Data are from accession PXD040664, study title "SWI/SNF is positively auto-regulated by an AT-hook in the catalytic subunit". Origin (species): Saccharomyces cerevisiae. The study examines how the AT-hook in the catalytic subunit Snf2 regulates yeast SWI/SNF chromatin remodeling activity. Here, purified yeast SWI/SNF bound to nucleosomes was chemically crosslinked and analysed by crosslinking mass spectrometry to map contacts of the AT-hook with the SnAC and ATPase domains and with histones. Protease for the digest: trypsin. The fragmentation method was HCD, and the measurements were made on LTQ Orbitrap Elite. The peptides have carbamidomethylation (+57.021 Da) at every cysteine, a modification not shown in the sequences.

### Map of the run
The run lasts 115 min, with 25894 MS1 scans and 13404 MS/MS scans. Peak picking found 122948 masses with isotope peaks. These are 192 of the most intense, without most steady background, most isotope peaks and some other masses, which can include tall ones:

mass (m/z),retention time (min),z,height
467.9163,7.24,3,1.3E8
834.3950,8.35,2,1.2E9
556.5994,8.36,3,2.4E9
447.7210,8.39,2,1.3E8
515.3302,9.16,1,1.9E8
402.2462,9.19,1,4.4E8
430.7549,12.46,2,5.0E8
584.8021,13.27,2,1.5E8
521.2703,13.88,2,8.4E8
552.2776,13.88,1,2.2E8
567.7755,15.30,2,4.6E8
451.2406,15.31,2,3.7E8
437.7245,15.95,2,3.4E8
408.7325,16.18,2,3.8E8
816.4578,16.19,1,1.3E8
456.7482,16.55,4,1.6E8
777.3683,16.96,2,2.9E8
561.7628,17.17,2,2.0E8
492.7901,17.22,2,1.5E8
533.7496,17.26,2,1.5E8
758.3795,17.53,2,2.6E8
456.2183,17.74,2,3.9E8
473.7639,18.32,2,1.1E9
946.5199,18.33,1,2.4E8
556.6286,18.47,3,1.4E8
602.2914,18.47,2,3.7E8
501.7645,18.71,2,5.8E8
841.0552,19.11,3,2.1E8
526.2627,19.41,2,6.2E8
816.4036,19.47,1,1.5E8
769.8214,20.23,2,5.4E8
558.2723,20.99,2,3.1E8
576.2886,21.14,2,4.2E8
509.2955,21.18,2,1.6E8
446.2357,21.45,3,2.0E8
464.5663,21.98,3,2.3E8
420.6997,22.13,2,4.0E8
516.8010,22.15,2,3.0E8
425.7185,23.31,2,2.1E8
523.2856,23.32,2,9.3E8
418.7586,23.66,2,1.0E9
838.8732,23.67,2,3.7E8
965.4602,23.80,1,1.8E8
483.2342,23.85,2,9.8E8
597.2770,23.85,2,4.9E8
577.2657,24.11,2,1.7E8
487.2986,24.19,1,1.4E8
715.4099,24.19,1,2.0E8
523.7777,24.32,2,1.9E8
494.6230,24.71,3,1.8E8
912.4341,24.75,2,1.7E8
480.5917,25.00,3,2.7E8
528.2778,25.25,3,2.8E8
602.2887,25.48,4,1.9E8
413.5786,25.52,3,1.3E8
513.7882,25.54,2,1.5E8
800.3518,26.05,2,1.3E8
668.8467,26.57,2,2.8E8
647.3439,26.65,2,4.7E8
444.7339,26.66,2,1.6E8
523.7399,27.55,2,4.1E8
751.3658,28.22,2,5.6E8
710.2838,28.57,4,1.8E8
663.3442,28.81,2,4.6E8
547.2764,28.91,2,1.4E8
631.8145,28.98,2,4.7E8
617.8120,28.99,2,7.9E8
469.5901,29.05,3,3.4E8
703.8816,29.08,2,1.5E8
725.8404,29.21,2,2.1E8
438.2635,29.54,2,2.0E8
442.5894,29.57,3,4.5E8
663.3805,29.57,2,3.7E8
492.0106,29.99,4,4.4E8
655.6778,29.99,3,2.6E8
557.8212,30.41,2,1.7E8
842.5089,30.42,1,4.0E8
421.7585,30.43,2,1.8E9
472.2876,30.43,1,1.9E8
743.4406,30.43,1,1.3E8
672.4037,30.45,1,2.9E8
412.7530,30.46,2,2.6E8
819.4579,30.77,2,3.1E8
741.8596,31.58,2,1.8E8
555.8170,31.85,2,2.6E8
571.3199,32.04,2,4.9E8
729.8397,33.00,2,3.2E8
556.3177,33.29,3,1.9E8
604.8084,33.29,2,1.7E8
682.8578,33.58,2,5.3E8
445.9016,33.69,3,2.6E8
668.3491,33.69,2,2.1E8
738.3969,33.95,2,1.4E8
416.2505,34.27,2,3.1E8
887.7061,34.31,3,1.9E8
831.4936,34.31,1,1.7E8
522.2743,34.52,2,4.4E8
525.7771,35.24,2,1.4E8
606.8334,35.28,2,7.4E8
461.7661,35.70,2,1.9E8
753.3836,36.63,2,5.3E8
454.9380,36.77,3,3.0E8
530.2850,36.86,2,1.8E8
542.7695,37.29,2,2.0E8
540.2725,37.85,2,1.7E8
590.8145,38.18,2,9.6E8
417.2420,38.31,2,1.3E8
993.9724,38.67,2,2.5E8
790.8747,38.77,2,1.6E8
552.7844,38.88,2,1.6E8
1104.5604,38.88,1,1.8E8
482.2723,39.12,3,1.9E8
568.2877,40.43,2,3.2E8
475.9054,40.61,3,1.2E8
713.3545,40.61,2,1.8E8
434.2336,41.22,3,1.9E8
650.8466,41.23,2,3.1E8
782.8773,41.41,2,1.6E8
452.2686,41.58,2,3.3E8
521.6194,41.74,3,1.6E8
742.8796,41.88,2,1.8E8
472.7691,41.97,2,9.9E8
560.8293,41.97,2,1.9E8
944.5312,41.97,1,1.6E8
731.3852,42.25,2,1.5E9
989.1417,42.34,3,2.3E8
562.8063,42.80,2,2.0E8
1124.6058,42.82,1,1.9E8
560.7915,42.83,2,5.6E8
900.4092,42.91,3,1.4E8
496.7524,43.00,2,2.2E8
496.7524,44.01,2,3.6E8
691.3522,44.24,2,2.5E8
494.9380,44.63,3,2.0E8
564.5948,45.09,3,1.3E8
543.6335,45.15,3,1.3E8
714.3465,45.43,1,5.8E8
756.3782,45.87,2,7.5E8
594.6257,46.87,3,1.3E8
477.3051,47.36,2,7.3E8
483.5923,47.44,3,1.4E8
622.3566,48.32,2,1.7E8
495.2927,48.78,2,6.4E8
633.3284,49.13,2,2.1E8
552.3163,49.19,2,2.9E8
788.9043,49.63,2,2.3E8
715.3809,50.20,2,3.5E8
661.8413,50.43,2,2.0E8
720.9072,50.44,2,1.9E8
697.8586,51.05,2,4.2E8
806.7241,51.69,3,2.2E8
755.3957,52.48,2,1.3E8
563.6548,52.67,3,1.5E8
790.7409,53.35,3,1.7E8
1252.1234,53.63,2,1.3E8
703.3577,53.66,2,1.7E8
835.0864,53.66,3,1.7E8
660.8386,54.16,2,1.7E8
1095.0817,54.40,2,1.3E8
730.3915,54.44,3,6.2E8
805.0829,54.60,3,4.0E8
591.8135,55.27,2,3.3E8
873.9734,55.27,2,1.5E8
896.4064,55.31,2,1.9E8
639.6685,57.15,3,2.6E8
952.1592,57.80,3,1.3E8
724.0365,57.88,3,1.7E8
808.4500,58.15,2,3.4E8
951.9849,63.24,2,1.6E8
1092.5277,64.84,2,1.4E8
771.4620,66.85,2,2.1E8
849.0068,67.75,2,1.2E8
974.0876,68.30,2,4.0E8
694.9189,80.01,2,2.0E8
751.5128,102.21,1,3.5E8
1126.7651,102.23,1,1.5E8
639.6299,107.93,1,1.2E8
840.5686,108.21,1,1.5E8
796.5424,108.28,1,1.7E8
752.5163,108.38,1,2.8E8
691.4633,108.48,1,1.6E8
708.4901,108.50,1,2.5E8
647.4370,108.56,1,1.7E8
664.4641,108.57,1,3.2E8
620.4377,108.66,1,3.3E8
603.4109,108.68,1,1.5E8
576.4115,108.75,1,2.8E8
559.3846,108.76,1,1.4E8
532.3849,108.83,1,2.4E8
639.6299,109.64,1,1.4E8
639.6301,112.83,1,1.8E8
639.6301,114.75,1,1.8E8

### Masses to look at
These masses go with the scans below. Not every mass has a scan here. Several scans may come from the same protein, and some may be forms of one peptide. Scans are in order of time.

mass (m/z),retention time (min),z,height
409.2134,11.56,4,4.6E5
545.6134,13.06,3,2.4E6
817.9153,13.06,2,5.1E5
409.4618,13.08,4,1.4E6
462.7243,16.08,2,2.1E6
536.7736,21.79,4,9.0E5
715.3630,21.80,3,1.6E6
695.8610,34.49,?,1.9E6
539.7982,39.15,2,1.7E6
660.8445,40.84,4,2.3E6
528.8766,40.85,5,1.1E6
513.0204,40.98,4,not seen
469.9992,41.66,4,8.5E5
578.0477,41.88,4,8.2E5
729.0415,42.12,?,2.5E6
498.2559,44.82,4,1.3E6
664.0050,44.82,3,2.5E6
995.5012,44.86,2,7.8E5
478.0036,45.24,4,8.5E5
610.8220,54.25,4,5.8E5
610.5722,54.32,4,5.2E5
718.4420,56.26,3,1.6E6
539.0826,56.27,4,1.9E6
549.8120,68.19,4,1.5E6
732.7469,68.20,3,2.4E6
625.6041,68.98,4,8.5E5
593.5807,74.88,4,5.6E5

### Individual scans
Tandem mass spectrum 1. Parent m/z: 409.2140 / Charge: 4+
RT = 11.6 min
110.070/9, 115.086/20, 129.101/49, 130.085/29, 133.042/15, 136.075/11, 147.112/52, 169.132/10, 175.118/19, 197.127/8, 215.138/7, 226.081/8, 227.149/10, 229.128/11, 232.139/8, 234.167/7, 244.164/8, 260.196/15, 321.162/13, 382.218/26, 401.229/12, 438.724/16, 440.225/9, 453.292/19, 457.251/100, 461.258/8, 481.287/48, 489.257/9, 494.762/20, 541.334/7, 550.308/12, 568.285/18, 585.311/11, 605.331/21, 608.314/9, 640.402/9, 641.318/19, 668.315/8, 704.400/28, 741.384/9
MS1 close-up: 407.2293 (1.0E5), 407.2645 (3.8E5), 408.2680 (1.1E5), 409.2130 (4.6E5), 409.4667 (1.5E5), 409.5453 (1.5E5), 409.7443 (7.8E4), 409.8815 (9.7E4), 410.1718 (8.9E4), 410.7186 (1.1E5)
Matched peaks: y1 +K (147.11), y2 +L (260.20), y1-H2O (129.10), y1-NH3 (130.09), y5-NH3 (541.33), b2-NH3 (226.08), immonium H (110.07)
Sequences that fit: {"QNPHDKNQNGQLLK": "60%", "something unlisted": "40%"}

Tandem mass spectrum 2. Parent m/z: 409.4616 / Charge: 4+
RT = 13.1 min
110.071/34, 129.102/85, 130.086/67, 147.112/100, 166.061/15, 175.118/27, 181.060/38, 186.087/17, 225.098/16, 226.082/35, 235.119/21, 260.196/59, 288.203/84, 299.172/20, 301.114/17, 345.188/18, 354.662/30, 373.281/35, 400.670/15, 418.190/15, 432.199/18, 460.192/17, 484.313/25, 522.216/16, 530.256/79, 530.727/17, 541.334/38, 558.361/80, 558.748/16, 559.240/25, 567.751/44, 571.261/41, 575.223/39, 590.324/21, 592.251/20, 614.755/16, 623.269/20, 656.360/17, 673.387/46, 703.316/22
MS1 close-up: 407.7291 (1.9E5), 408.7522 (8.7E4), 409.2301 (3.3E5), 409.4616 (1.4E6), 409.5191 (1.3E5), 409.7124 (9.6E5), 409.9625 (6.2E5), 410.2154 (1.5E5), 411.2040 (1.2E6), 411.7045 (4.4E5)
Matched peaks: y1 +K (147.11), y2 +L (260.20), y3 +L (373.28), y5 +GQ (558.36), y6 +N(+0.98) (673.39), b5 (592.25), b10 2+ (567.75), y1-H2O (129.10), y1-NH3 (130.09), y4-NH3 (484.31), y5-NH3 (541.33), y6-NH3 (656.36), b2-H2O (225.10), b2-NH3 (226.08), b4-NH3 (460.19), b5-NH3 (575.22), b6-NH3 (703.32), b9-NH3 2+ (530.73), b10-H2O 2+ (558.75), b10-NH3 2+ (559.24), b11-NH3 2+ (623.27), int GQ (186.09), int PH (235.12), int GQL (299.17), int QN(+0.98)G (301.11), immonium H (110.07)
Sequences that fit: {"QNPHDKNQN(+0.98)GQLLK": "95%"}

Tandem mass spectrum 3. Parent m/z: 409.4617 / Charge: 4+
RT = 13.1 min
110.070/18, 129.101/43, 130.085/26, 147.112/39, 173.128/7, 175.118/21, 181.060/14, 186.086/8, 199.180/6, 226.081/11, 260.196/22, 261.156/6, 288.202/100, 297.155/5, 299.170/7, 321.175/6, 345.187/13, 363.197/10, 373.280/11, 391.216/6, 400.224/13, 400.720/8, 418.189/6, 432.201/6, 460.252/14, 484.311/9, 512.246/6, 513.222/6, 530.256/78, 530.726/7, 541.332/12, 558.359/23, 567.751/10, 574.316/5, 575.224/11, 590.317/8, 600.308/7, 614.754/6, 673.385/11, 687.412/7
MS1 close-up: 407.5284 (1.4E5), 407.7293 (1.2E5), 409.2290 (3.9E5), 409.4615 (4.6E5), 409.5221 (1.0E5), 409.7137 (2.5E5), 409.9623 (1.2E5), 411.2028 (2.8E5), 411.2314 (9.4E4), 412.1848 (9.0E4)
Same precursor as scan 2 and at about the same time. Shared peaks include that scan's b10 2+, y1, y2, y3, y5 and y6.
Matched peaks: y1 +K (147.11), y2 +L (260.20), y3 +L (373.28), y5 +GQ (558.36), y6 +N(+0.98) (673.39), b10 2+ (567.75), y1-H2O (129.10), y1-NH3 (130.09), y4-NH3 (484.31), y5-NH3 (541.33), b2-NH3 (226.08), b5-NH3 (575.22), b9-NH3 2+ (530.73), int GQL (299.17), immonium H (110.07)
Sequences that fit: {"QNPHDKNQN(+0.98)GQLLK": "80%", "something unlisted": "20%"}

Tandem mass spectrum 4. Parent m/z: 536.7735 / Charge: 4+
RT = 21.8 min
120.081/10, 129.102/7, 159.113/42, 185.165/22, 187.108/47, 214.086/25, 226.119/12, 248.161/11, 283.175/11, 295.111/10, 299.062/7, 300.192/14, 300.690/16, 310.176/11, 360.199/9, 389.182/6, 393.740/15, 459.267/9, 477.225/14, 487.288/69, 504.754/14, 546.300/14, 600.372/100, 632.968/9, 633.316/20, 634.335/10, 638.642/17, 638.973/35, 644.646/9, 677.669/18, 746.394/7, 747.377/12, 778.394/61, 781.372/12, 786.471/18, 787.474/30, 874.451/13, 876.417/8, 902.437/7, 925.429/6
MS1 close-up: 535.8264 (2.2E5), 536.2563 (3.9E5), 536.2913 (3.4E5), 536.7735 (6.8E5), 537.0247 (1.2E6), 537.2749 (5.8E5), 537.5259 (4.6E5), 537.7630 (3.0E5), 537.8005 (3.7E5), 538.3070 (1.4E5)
Matched peaks: y3 +NAR (360.20), y4 +V (459.27), y5 +S (546.30), y7 +NS (747.38), y8 +E (876.42), y13 2+ (781.37), y15 2+ +EI (902.44), y16 3+ +Q (644.65), y17 3+ +V (677.67), a2 (185.17)
Sequences that fit: {"IVQEIHEKYQENSSVNAR": "99%"}

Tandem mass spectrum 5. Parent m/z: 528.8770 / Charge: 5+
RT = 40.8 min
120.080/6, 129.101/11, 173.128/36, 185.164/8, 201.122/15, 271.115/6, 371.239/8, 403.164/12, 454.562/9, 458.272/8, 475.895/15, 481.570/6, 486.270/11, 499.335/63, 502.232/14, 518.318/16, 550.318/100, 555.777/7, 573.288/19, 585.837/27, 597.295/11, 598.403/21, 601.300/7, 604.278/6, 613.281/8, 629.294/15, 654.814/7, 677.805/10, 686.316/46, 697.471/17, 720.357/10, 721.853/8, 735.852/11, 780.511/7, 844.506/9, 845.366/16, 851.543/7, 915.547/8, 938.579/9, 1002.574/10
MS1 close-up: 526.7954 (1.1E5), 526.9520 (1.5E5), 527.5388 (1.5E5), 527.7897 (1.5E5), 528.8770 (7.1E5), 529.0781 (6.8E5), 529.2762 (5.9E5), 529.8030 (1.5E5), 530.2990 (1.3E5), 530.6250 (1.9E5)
Matched peaks: y4 (499.34), y5 +V (598.40), y6 +V (697.47), y7 +M(+15.99) (844.51), y8 +A (915.55), y8 2+ (458.27), y9 +S (1002.57), y10 2+ +P (550.32), y11 2+ +A (585.84), b2 +SL (201.12), b5 +EKD (573.29), b6 +F (720.36), b9 2+ +KFD (555.78), b10 2+ +M(+15.99) (629.29), b11 2+ +N (686.32), b12 2+ +V (735.85), y1-H2O (129.10), y7-CH4SO (780.51), y8-CH4SO (851.54), y9-CH4SO (938.58), y10-CH4SO 2+ (518.32), b11-NH3 2+ (677.81), a2 (173.13), int PSAM(+15.99) (403.16), int PSAM(+15.99)V (502.23), int PSAM(+15.99)VV (601.30), immonium F (120.08)
Sequences that fit: {"SLEKDFKFDM(+15.99)NVAPSAM(+15.99)VVPVRK": "99%"}

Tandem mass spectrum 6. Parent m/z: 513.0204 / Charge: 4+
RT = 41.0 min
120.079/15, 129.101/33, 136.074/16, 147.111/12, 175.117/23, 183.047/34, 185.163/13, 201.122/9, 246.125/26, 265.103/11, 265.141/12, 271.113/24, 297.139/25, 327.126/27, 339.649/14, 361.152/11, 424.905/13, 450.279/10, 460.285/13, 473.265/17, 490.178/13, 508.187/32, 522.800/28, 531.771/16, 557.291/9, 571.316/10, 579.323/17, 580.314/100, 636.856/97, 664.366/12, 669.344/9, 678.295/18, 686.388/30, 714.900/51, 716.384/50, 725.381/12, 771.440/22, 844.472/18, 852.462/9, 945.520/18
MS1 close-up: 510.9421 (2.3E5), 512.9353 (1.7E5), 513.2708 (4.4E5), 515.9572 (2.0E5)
Matched peaks: y1 +R (175.12), y3 +FK (450.28), y4 +E (579.32), y5 +H (716.38), y6 +K (844.47), y7 +T (945.52), y7 2+ (473.27), y8 2+ +V (522.80), y9 2+ +D (580.31), y10 2+ +L (636.86), y10 3+ (424.91), y11 2+ +V (686.39), y12 2+ +G (714.90), y13 2+ +I (771.44), b3 +CIS (361.15), b4 +M(+15.99) (508.19), b6 +IG (678.30), b4-H2O (490.18), a2 (246.13), int IS (201.12), immonium F (120.08)
Sequences that fit: {"CISM(+15.99)IGVLDVTKHEFKR": "99%"}

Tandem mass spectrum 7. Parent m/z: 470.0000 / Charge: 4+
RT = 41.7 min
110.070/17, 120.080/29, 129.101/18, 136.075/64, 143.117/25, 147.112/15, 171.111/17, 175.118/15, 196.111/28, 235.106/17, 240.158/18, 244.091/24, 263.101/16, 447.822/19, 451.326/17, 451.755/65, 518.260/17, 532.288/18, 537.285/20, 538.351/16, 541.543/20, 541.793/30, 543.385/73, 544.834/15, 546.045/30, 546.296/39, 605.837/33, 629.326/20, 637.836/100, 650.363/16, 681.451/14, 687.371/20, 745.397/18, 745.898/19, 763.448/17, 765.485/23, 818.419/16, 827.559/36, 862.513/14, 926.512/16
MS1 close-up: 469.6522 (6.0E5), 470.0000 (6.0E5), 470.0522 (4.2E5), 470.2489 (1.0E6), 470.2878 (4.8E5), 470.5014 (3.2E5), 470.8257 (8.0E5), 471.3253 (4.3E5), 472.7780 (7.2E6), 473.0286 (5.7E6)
Matched peaks: y1 +K (147.11), y4 +SM(+15.99)R (537.29), y5 +L (650.36), y6 +I (763.45), y7 +Y (926.51), y8 2+ +H (532.29), y10 2+ +PN (637.84), y11 2+ +V (687.37), y13 2+ +DF (818.42), b2 +IG (171.11), y1-H2O (129.10), y7-CH4SO (862.51), y10-CH4SO 2+ (605.84), y10-NH3 2+ (629.33), a2 (143.12), int GAD (244.09), immonium H (110.07), immonium F (120.08), immonium Y (136.08)
Sequences that fit: {"IGADFVPNHYILSM(+15.99)RK": "99%"}

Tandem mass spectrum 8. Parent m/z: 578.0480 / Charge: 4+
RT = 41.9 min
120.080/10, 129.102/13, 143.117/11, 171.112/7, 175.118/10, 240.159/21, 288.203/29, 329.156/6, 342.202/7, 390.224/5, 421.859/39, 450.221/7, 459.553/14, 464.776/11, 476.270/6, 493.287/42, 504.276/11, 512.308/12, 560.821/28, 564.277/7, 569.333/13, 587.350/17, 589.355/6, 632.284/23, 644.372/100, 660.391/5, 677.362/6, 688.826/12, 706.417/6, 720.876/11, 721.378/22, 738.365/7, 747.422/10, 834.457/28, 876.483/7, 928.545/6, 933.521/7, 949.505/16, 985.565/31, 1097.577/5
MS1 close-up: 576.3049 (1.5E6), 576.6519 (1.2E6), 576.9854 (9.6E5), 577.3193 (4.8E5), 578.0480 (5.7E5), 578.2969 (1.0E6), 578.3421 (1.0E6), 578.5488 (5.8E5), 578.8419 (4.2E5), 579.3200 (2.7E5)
Matched peaks: y4 (476.27), y5 +L (589.36), y6 +A (660.39), y7 +S (747.42), y8 +S (834.46), y9 +V (933.52), b10 2+ (632.28), b10 3+ (421.86), b11 2+ +L (688.83), b11 3+ (459.55), b12 2+ +V (738.37), y1-H2O (129.10), int LDL (342.20)
Sequences that fit: {"YRQHSQNPHDLVSSALDLTK": "90%"}

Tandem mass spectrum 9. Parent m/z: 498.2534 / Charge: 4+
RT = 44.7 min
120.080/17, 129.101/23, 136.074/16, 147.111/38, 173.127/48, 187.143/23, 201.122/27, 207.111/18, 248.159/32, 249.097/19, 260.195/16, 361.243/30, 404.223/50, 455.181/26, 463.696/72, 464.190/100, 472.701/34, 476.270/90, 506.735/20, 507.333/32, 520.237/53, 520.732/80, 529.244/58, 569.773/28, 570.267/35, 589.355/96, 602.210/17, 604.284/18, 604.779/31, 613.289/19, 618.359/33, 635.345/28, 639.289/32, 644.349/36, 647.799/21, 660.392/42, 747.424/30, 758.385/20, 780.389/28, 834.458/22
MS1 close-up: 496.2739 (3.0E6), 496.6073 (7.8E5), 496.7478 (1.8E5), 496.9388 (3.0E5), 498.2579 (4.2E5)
Relative to scan 8, this peptide measures about 319.18 Da lighter. Shared peaks include scan 8's y4, y5, y6, y7 and y8. Shifted by that mass, divided by the ion's charge: that scan's b10 2+ to 472.70 (b8 2+ here), b11 2+ to 529.24 (b9 2+ here).
Matched peaks: y1 +K (147.11), y2 +T (248.16), y3 +L (361.24), y4 +D (476.27), y5 +L (589.36), y6 +A (660.39), y7 +S (747.42), y8 +S (834.46), b8 2+ (472.70), b9 2+ +L (529.24), y1-H2O (129.10), b2-NH3 (249.10), b4-NH3 (464.19), b8-H2O 2+ (463.70), b9-H2O 2+ (520.24), b9-NH3 2+ (520.73), b10-H2O 2+ (569.77), b10-NH3 2+ (570.27), b11-H2O 2+ (613.29)
Sequences that fit: {"QHSQNPHDLVSSALDLTK": "99%"}

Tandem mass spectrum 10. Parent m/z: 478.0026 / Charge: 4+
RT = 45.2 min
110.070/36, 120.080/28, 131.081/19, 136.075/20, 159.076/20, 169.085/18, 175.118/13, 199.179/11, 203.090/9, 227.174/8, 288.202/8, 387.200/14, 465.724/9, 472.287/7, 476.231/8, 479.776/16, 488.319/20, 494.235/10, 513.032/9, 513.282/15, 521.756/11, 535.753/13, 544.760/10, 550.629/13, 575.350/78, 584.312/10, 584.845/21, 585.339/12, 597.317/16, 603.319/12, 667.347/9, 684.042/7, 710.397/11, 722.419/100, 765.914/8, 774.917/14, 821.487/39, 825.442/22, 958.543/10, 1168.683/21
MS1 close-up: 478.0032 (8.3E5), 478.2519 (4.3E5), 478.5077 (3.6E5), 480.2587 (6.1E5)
Matched peaks: y1 +R (175.12), y2 +I (288.20), y4 +SL (488.32), y5 +S (575.35), y6 +F (722.42), y7 +V (821.49), y8 +H (958.54), y8 2+ (479.78), y10 +PL (1168.68), y10 2+ (584.85), y12 2+ +NH (710.40), y13 2+ +E (774.92), y14 2+ +T (825.44), y14 3+ (550.63), y15 3+ +T (584.31), y16 3+ +G (603.32), b2 +TG (159.08), b9 2+ (476.23), b10 2+ +H (544.76), y13-H2O 2+ (765.91), b10-H2O 2+ (535.75), a2 (131.08), int LI-CO (199.18), int LI (227.17), immonium H (110.07), immonium F (120.08)
Sequences that fit: {"TGTTENHPLHVFSSLIR": "99%"}

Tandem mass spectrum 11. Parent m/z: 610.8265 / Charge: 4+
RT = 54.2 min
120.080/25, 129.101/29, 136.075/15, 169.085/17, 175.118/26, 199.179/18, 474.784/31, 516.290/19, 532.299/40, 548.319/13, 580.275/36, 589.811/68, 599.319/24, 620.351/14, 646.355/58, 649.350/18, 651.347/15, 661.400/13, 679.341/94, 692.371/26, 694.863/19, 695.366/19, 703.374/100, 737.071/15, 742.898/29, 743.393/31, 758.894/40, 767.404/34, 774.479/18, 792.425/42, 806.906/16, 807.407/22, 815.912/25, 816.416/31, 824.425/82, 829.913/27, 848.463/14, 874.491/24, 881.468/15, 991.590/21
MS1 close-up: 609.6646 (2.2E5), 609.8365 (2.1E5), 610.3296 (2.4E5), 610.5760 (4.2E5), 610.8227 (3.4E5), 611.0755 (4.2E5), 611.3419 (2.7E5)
Matched peaks: y1 +R (175.12), y7 2+ (474.78), y8 2+ +D (532.30), y9 2+ +D (589.81), y10 2+ +L (646.36), y11 2+ +N (703.37), y12 2+ +Q (767.40), y13 2+ +N (824.43), b5 (580.28), b6 +V (679.34), b7 +I (792.43), y11-NH3 2+ (694.86), y12-NH3 2+ (758.89), y13-NH3 2+ (815.91), a6 (651.35), immonium Y (136.08), y11-NH3 2+ iso1 (695.37), y13-NH3 2+ iso1 (816.42)
Sequences that fit: {"SSNKYVINQNLDDIEVYLRR at M+1": "99%"}

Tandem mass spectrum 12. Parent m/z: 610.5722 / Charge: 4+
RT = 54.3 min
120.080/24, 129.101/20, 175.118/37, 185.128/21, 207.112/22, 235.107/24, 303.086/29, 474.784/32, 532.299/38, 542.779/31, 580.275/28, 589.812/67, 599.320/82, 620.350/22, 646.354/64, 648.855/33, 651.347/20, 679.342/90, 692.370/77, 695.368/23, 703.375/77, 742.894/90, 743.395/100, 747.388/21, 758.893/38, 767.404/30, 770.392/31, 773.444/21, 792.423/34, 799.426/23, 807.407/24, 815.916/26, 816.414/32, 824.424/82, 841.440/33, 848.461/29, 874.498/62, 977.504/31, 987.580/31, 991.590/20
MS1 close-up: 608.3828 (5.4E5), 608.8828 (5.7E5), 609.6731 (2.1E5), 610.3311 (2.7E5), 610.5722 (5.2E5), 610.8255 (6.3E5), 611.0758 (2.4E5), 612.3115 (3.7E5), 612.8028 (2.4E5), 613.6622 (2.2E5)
Matched peaks: y1 +R (175.12), y7 2+ (474.78), y8 2+ +D (532.30), y9 2+ +D (589.81), y10 2+ +L (646.35), y11 2+ +N (703.38), y12 2+ +Q (767.40), y13 2+ +N (824.42), b5 (580.28), b6 +V (679.34), b7 +I (792.42), y12-NH3 2+ (758.89), y13-NH3 2+ (815.92), a6 (651.35), y13-NH3 2+ iso1 (816.41)
Sequences that fit: {"SSNKYVINQNLDDIEVYLRR": "99%"}

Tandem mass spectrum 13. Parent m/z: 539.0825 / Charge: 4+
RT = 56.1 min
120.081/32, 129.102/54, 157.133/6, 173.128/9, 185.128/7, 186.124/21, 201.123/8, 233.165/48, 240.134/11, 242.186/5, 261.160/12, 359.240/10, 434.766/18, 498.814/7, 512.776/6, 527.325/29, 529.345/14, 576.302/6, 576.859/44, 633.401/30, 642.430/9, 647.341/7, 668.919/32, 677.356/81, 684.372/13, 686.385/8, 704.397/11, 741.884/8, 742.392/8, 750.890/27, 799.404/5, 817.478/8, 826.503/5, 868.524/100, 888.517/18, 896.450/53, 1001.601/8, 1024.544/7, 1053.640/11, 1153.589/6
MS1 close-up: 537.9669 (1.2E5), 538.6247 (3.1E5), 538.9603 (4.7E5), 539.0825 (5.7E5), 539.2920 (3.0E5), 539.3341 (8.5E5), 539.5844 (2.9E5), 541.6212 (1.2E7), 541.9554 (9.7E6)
Matched peaks: y3 +LAR (359.24), y5 +GI (529.35), y6 +L (642.43), y8 +PE (868.52), y8 2+ (434.77), y9 2+ +K (498.81), y10 +G (1053.64), y10 2+ (527.33), y11 2+ +V (576.86), y12 2+ +L (633.40), y13 2+ +A (668.92), y16 2+ +TTL (826.50), b2 +LK (242.19), b6 (704.40), b7 +L (817.48), b8 +A (888.52), b9 +L (1001.60), b6-H2O (686.39), int LA-CO (157.13), int LA (185.13), int GK (186.12), int PYTTL (576.30), int PYTTLA (647.34)
Sequences that fit: {"LKPYTTLALVGKPELGILAR": "99%"}

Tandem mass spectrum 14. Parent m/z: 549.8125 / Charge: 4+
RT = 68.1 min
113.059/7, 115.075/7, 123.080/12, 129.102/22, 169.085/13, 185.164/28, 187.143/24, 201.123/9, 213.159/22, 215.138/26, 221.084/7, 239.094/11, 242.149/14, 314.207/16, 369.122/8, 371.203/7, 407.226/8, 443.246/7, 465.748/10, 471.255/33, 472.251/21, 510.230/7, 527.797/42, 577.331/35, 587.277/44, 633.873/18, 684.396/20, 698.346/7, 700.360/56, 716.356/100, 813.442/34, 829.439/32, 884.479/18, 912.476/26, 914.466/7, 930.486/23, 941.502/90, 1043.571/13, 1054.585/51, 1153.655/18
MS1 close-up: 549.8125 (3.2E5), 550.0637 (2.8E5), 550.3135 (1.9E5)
Matched peaks: y3 +SHK (371.20), y4 +T (472.25), y5 +D (587.28), y6 +L (700.36), y7 +L (813.44), y7 2+ (407.23), y8 +A (884.48), y9 +G (941.50), y9 2+ (471.26), y10 +L (1054.59), y10 2+ (527.80), y11 +V (1153.66), y11 2+ (577.33), y12 2+ +L (633.87), y13 2+ +T (684.40), b7 (716.36), b8 +I (829.44), b9 +T (930.49), b9 2+ (465.75), b10 +L (1043.57), y1-H2O (129.10), b7-H2O (698.35), b9-H2O (912.48), int LV-CO (185.16), int IT-CO (187.14), int LV (213.16), int IT (215.14), int LGA (242.15), int TLV (314.21), int DITL (443.25)
Sequences that fit: {"KVGQTSDITLVLGALLDTSHK": "99%"}

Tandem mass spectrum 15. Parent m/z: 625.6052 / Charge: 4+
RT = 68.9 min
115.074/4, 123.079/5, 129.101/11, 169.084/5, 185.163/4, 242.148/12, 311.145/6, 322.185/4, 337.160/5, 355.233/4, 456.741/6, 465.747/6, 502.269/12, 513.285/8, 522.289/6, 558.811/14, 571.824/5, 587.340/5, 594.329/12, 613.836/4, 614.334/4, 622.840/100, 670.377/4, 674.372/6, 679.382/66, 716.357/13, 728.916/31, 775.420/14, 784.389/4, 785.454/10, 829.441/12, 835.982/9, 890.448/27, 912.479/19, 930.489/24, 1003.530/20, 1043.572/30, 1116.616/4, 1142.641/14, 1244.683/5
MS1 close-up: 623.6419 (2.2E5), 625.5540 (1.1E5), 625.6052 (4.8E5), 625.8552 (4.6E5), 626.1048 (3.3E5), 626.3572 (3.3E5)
Relative to scan 14, this peptide measures about 303.17 Da heavier. Recurring here: that scan's b7, b8, b9, b9 2+ and b10. Moved by the same mass: that scan's y3 to 674.37 (y5 here), y4 to 775.42 (y6 here), y5 to 890.45 (y7 here), y6 to 1003.53 (y8 here), y7 to 1116.62 (y9 here).
Matched peaks: y2 +FR (322.19), y4 +HK (587.34), y5 +S (674.37), y6 +T (775.42), y7 +D (890.45), y8 +L (1003.53), y8 2+ (502.27), y9 +L (1116.62), y9 2+ (558.81), y10 2+ +A (594.33), y11 +G (1244.68), y11 2+ (622.84), y12 2+ +L (679.38), y13 2+ +V (728.92), y14 2+ +L (785.45), y15 2+ +T (835.98), b7 (716.36), b8 +I (829.44), b9 +T (930.49), b9 2+ (465.75), b10 +L (1043.57), b10 2+ (522.29), b11 +V (1142.64), b11 2+ (571.82), y11-H2O 2+ (613.84), y12-H2O 2+ (670.38), b9-H2O (912.48), b9-H2O 2+ (456.74), b10-H2O 2+ (513.29), int LGA (242.15), int LGAL (355.23), y11-H2O 2+ iso1 (614.33)
Sequences that fit: {"KVGQTSDITLVLGALLDTSHKFR": "99%"}

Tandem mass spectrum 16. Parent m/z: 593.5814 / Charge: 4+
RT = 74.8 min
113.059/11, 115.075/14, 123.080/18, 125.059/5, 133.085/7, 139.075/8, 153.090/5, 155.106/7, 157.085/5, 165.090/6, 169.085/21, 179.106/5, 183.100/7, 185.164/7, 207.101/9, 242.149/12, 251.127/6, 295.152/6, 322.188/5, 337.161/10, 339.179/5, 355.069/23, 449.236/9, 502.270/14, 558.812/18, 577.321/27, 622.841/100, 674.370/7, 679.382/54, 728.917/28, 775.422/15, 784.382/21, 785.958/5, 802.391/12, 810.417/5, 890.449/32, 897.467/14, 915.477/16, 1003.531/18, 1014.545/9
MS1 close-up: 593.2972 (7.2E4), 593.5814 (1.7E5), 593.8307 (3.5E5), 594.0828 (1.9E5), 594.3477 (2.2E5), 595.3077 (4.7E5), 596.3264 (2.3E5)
Against scan 15, the neutral mass is about 128.10 Da lighter. The peaks in common include that scan's y6, y7, y8, y8 2+, y9 2+, y11 2+, y12 2+ and y13 2+. Shifted by that mass: that scan's b9 to 802.39 (b8 here), b10 to 915.48 (b9 here), b11 to 1014.55 (b10 here).
Matched peaks: y2 +FR (322.19), y5 +SHK (674.37), y6 +T (775.42), y7 +D (890.45), y8 +L (1003.53), y8 2+ (502.27), y9 2+ +L (558.81), y11 2+ +GA (622.84), y12 2+ +L (679.38), y13 2+ +V (728.92), b8 (802.39), b9 +L (915.48), b10 +V (1014.55), b8-H2O (784.38), b9-H2O (897.47), int LGA (242.15)
Sequences that fit: {"VGQTSDITLVLGALLDTSHKFR": "90%"}

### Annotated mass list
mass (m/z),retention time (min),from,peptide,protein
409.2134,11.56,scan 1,QNPHDKNQNGQLLK (uncertain),"MEC1, if the peptide is right"
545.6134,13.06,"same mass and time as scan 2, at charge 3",QNPHDKNQN(+0.98)GQLLK,MEC1
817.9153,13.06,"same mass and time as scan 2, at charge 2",QNPHDKNQN(+0.98)GQLLK,MEC1
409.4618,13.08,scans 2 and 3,QNPHDKNQN(+0.98)GQLLK,MEC1
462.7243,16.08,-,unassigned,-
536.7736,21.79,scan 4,IVQEIHEKYQENSSVNAR,MEC1
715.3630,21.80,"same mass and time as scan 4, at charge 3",IVQEIHEKYQENSSVNAR,MEC1
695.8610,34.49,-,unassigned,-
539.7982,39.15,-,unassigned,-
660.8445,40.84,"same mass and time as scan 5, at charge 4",SLEKDFKFDM(+15.99)NVAPSAM(+15.99)VVPVRK,MEC1
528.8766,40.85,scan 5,SLEKDFKFDM(+15.99)NVAPSAM(+15.99)VVPVRK,MEC1
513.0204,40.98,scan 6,CISM(+15.99)IGVLDVTKHEFKR,MEC1
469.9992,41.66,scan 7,IGADFVPNHYILSM(+15.99)RK,MEC1
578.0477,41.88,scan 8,YRQHSQNPHDLVSSALDLTK,MEC1
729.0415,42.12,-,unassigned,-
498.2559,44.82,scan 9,QHSQNPHDLVSSALDLTK,MEC1
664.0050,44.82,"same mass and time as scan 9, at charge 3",QHSQNPHDLVSSALDLTK,MEC1
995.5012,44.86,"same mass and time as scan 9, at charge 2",QHSQNPHDLVSSALDLTK,MEC1
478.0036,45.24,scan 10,TGTTENHPLHVFSSLIR,MEC1
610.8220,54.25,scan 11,SSNKYVINQNLDDIEVYLRR at M+1,MEC1
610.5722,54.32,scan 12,SSNKYVINQNLDDIEVYLRR,MEC1
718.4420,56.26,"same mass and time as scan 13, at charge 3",LKPYTTLALVGKPELGILAR,MEC1
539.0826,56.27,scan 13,LKPYTTLALVGKPELGILAR,MEC1
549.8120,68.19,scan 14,KVGQTSDITLVLGALLDTSHK,MEC1
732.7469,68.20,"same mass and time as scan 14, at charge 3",KVGQTSDITLVLGALLDTSHK,MEC1
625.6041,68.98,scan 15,KVGQTSDITLVLGALLDTSHKFR,MEC1
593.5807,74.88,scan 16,VGQTSDITLVLGALLDTSHKFR,MEC1

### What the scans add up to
- Scans 2, 4, 5, 6, 7, 8, 9, 10, 11, 12, 13, 14, 15 and 16: 13 peptides of Serine/threonine-protein kinase MEC1 (MEC1, P38111). These scans cover residues 1006-1025, 1052-1071, 1084-1106, 1119-1135, 1268-1284, 1423-1436, 1656-1671, 1741-1758, 1960-1979 and 1999-2021 of its 2368 residues. Scans 1 and 3 may belong here too.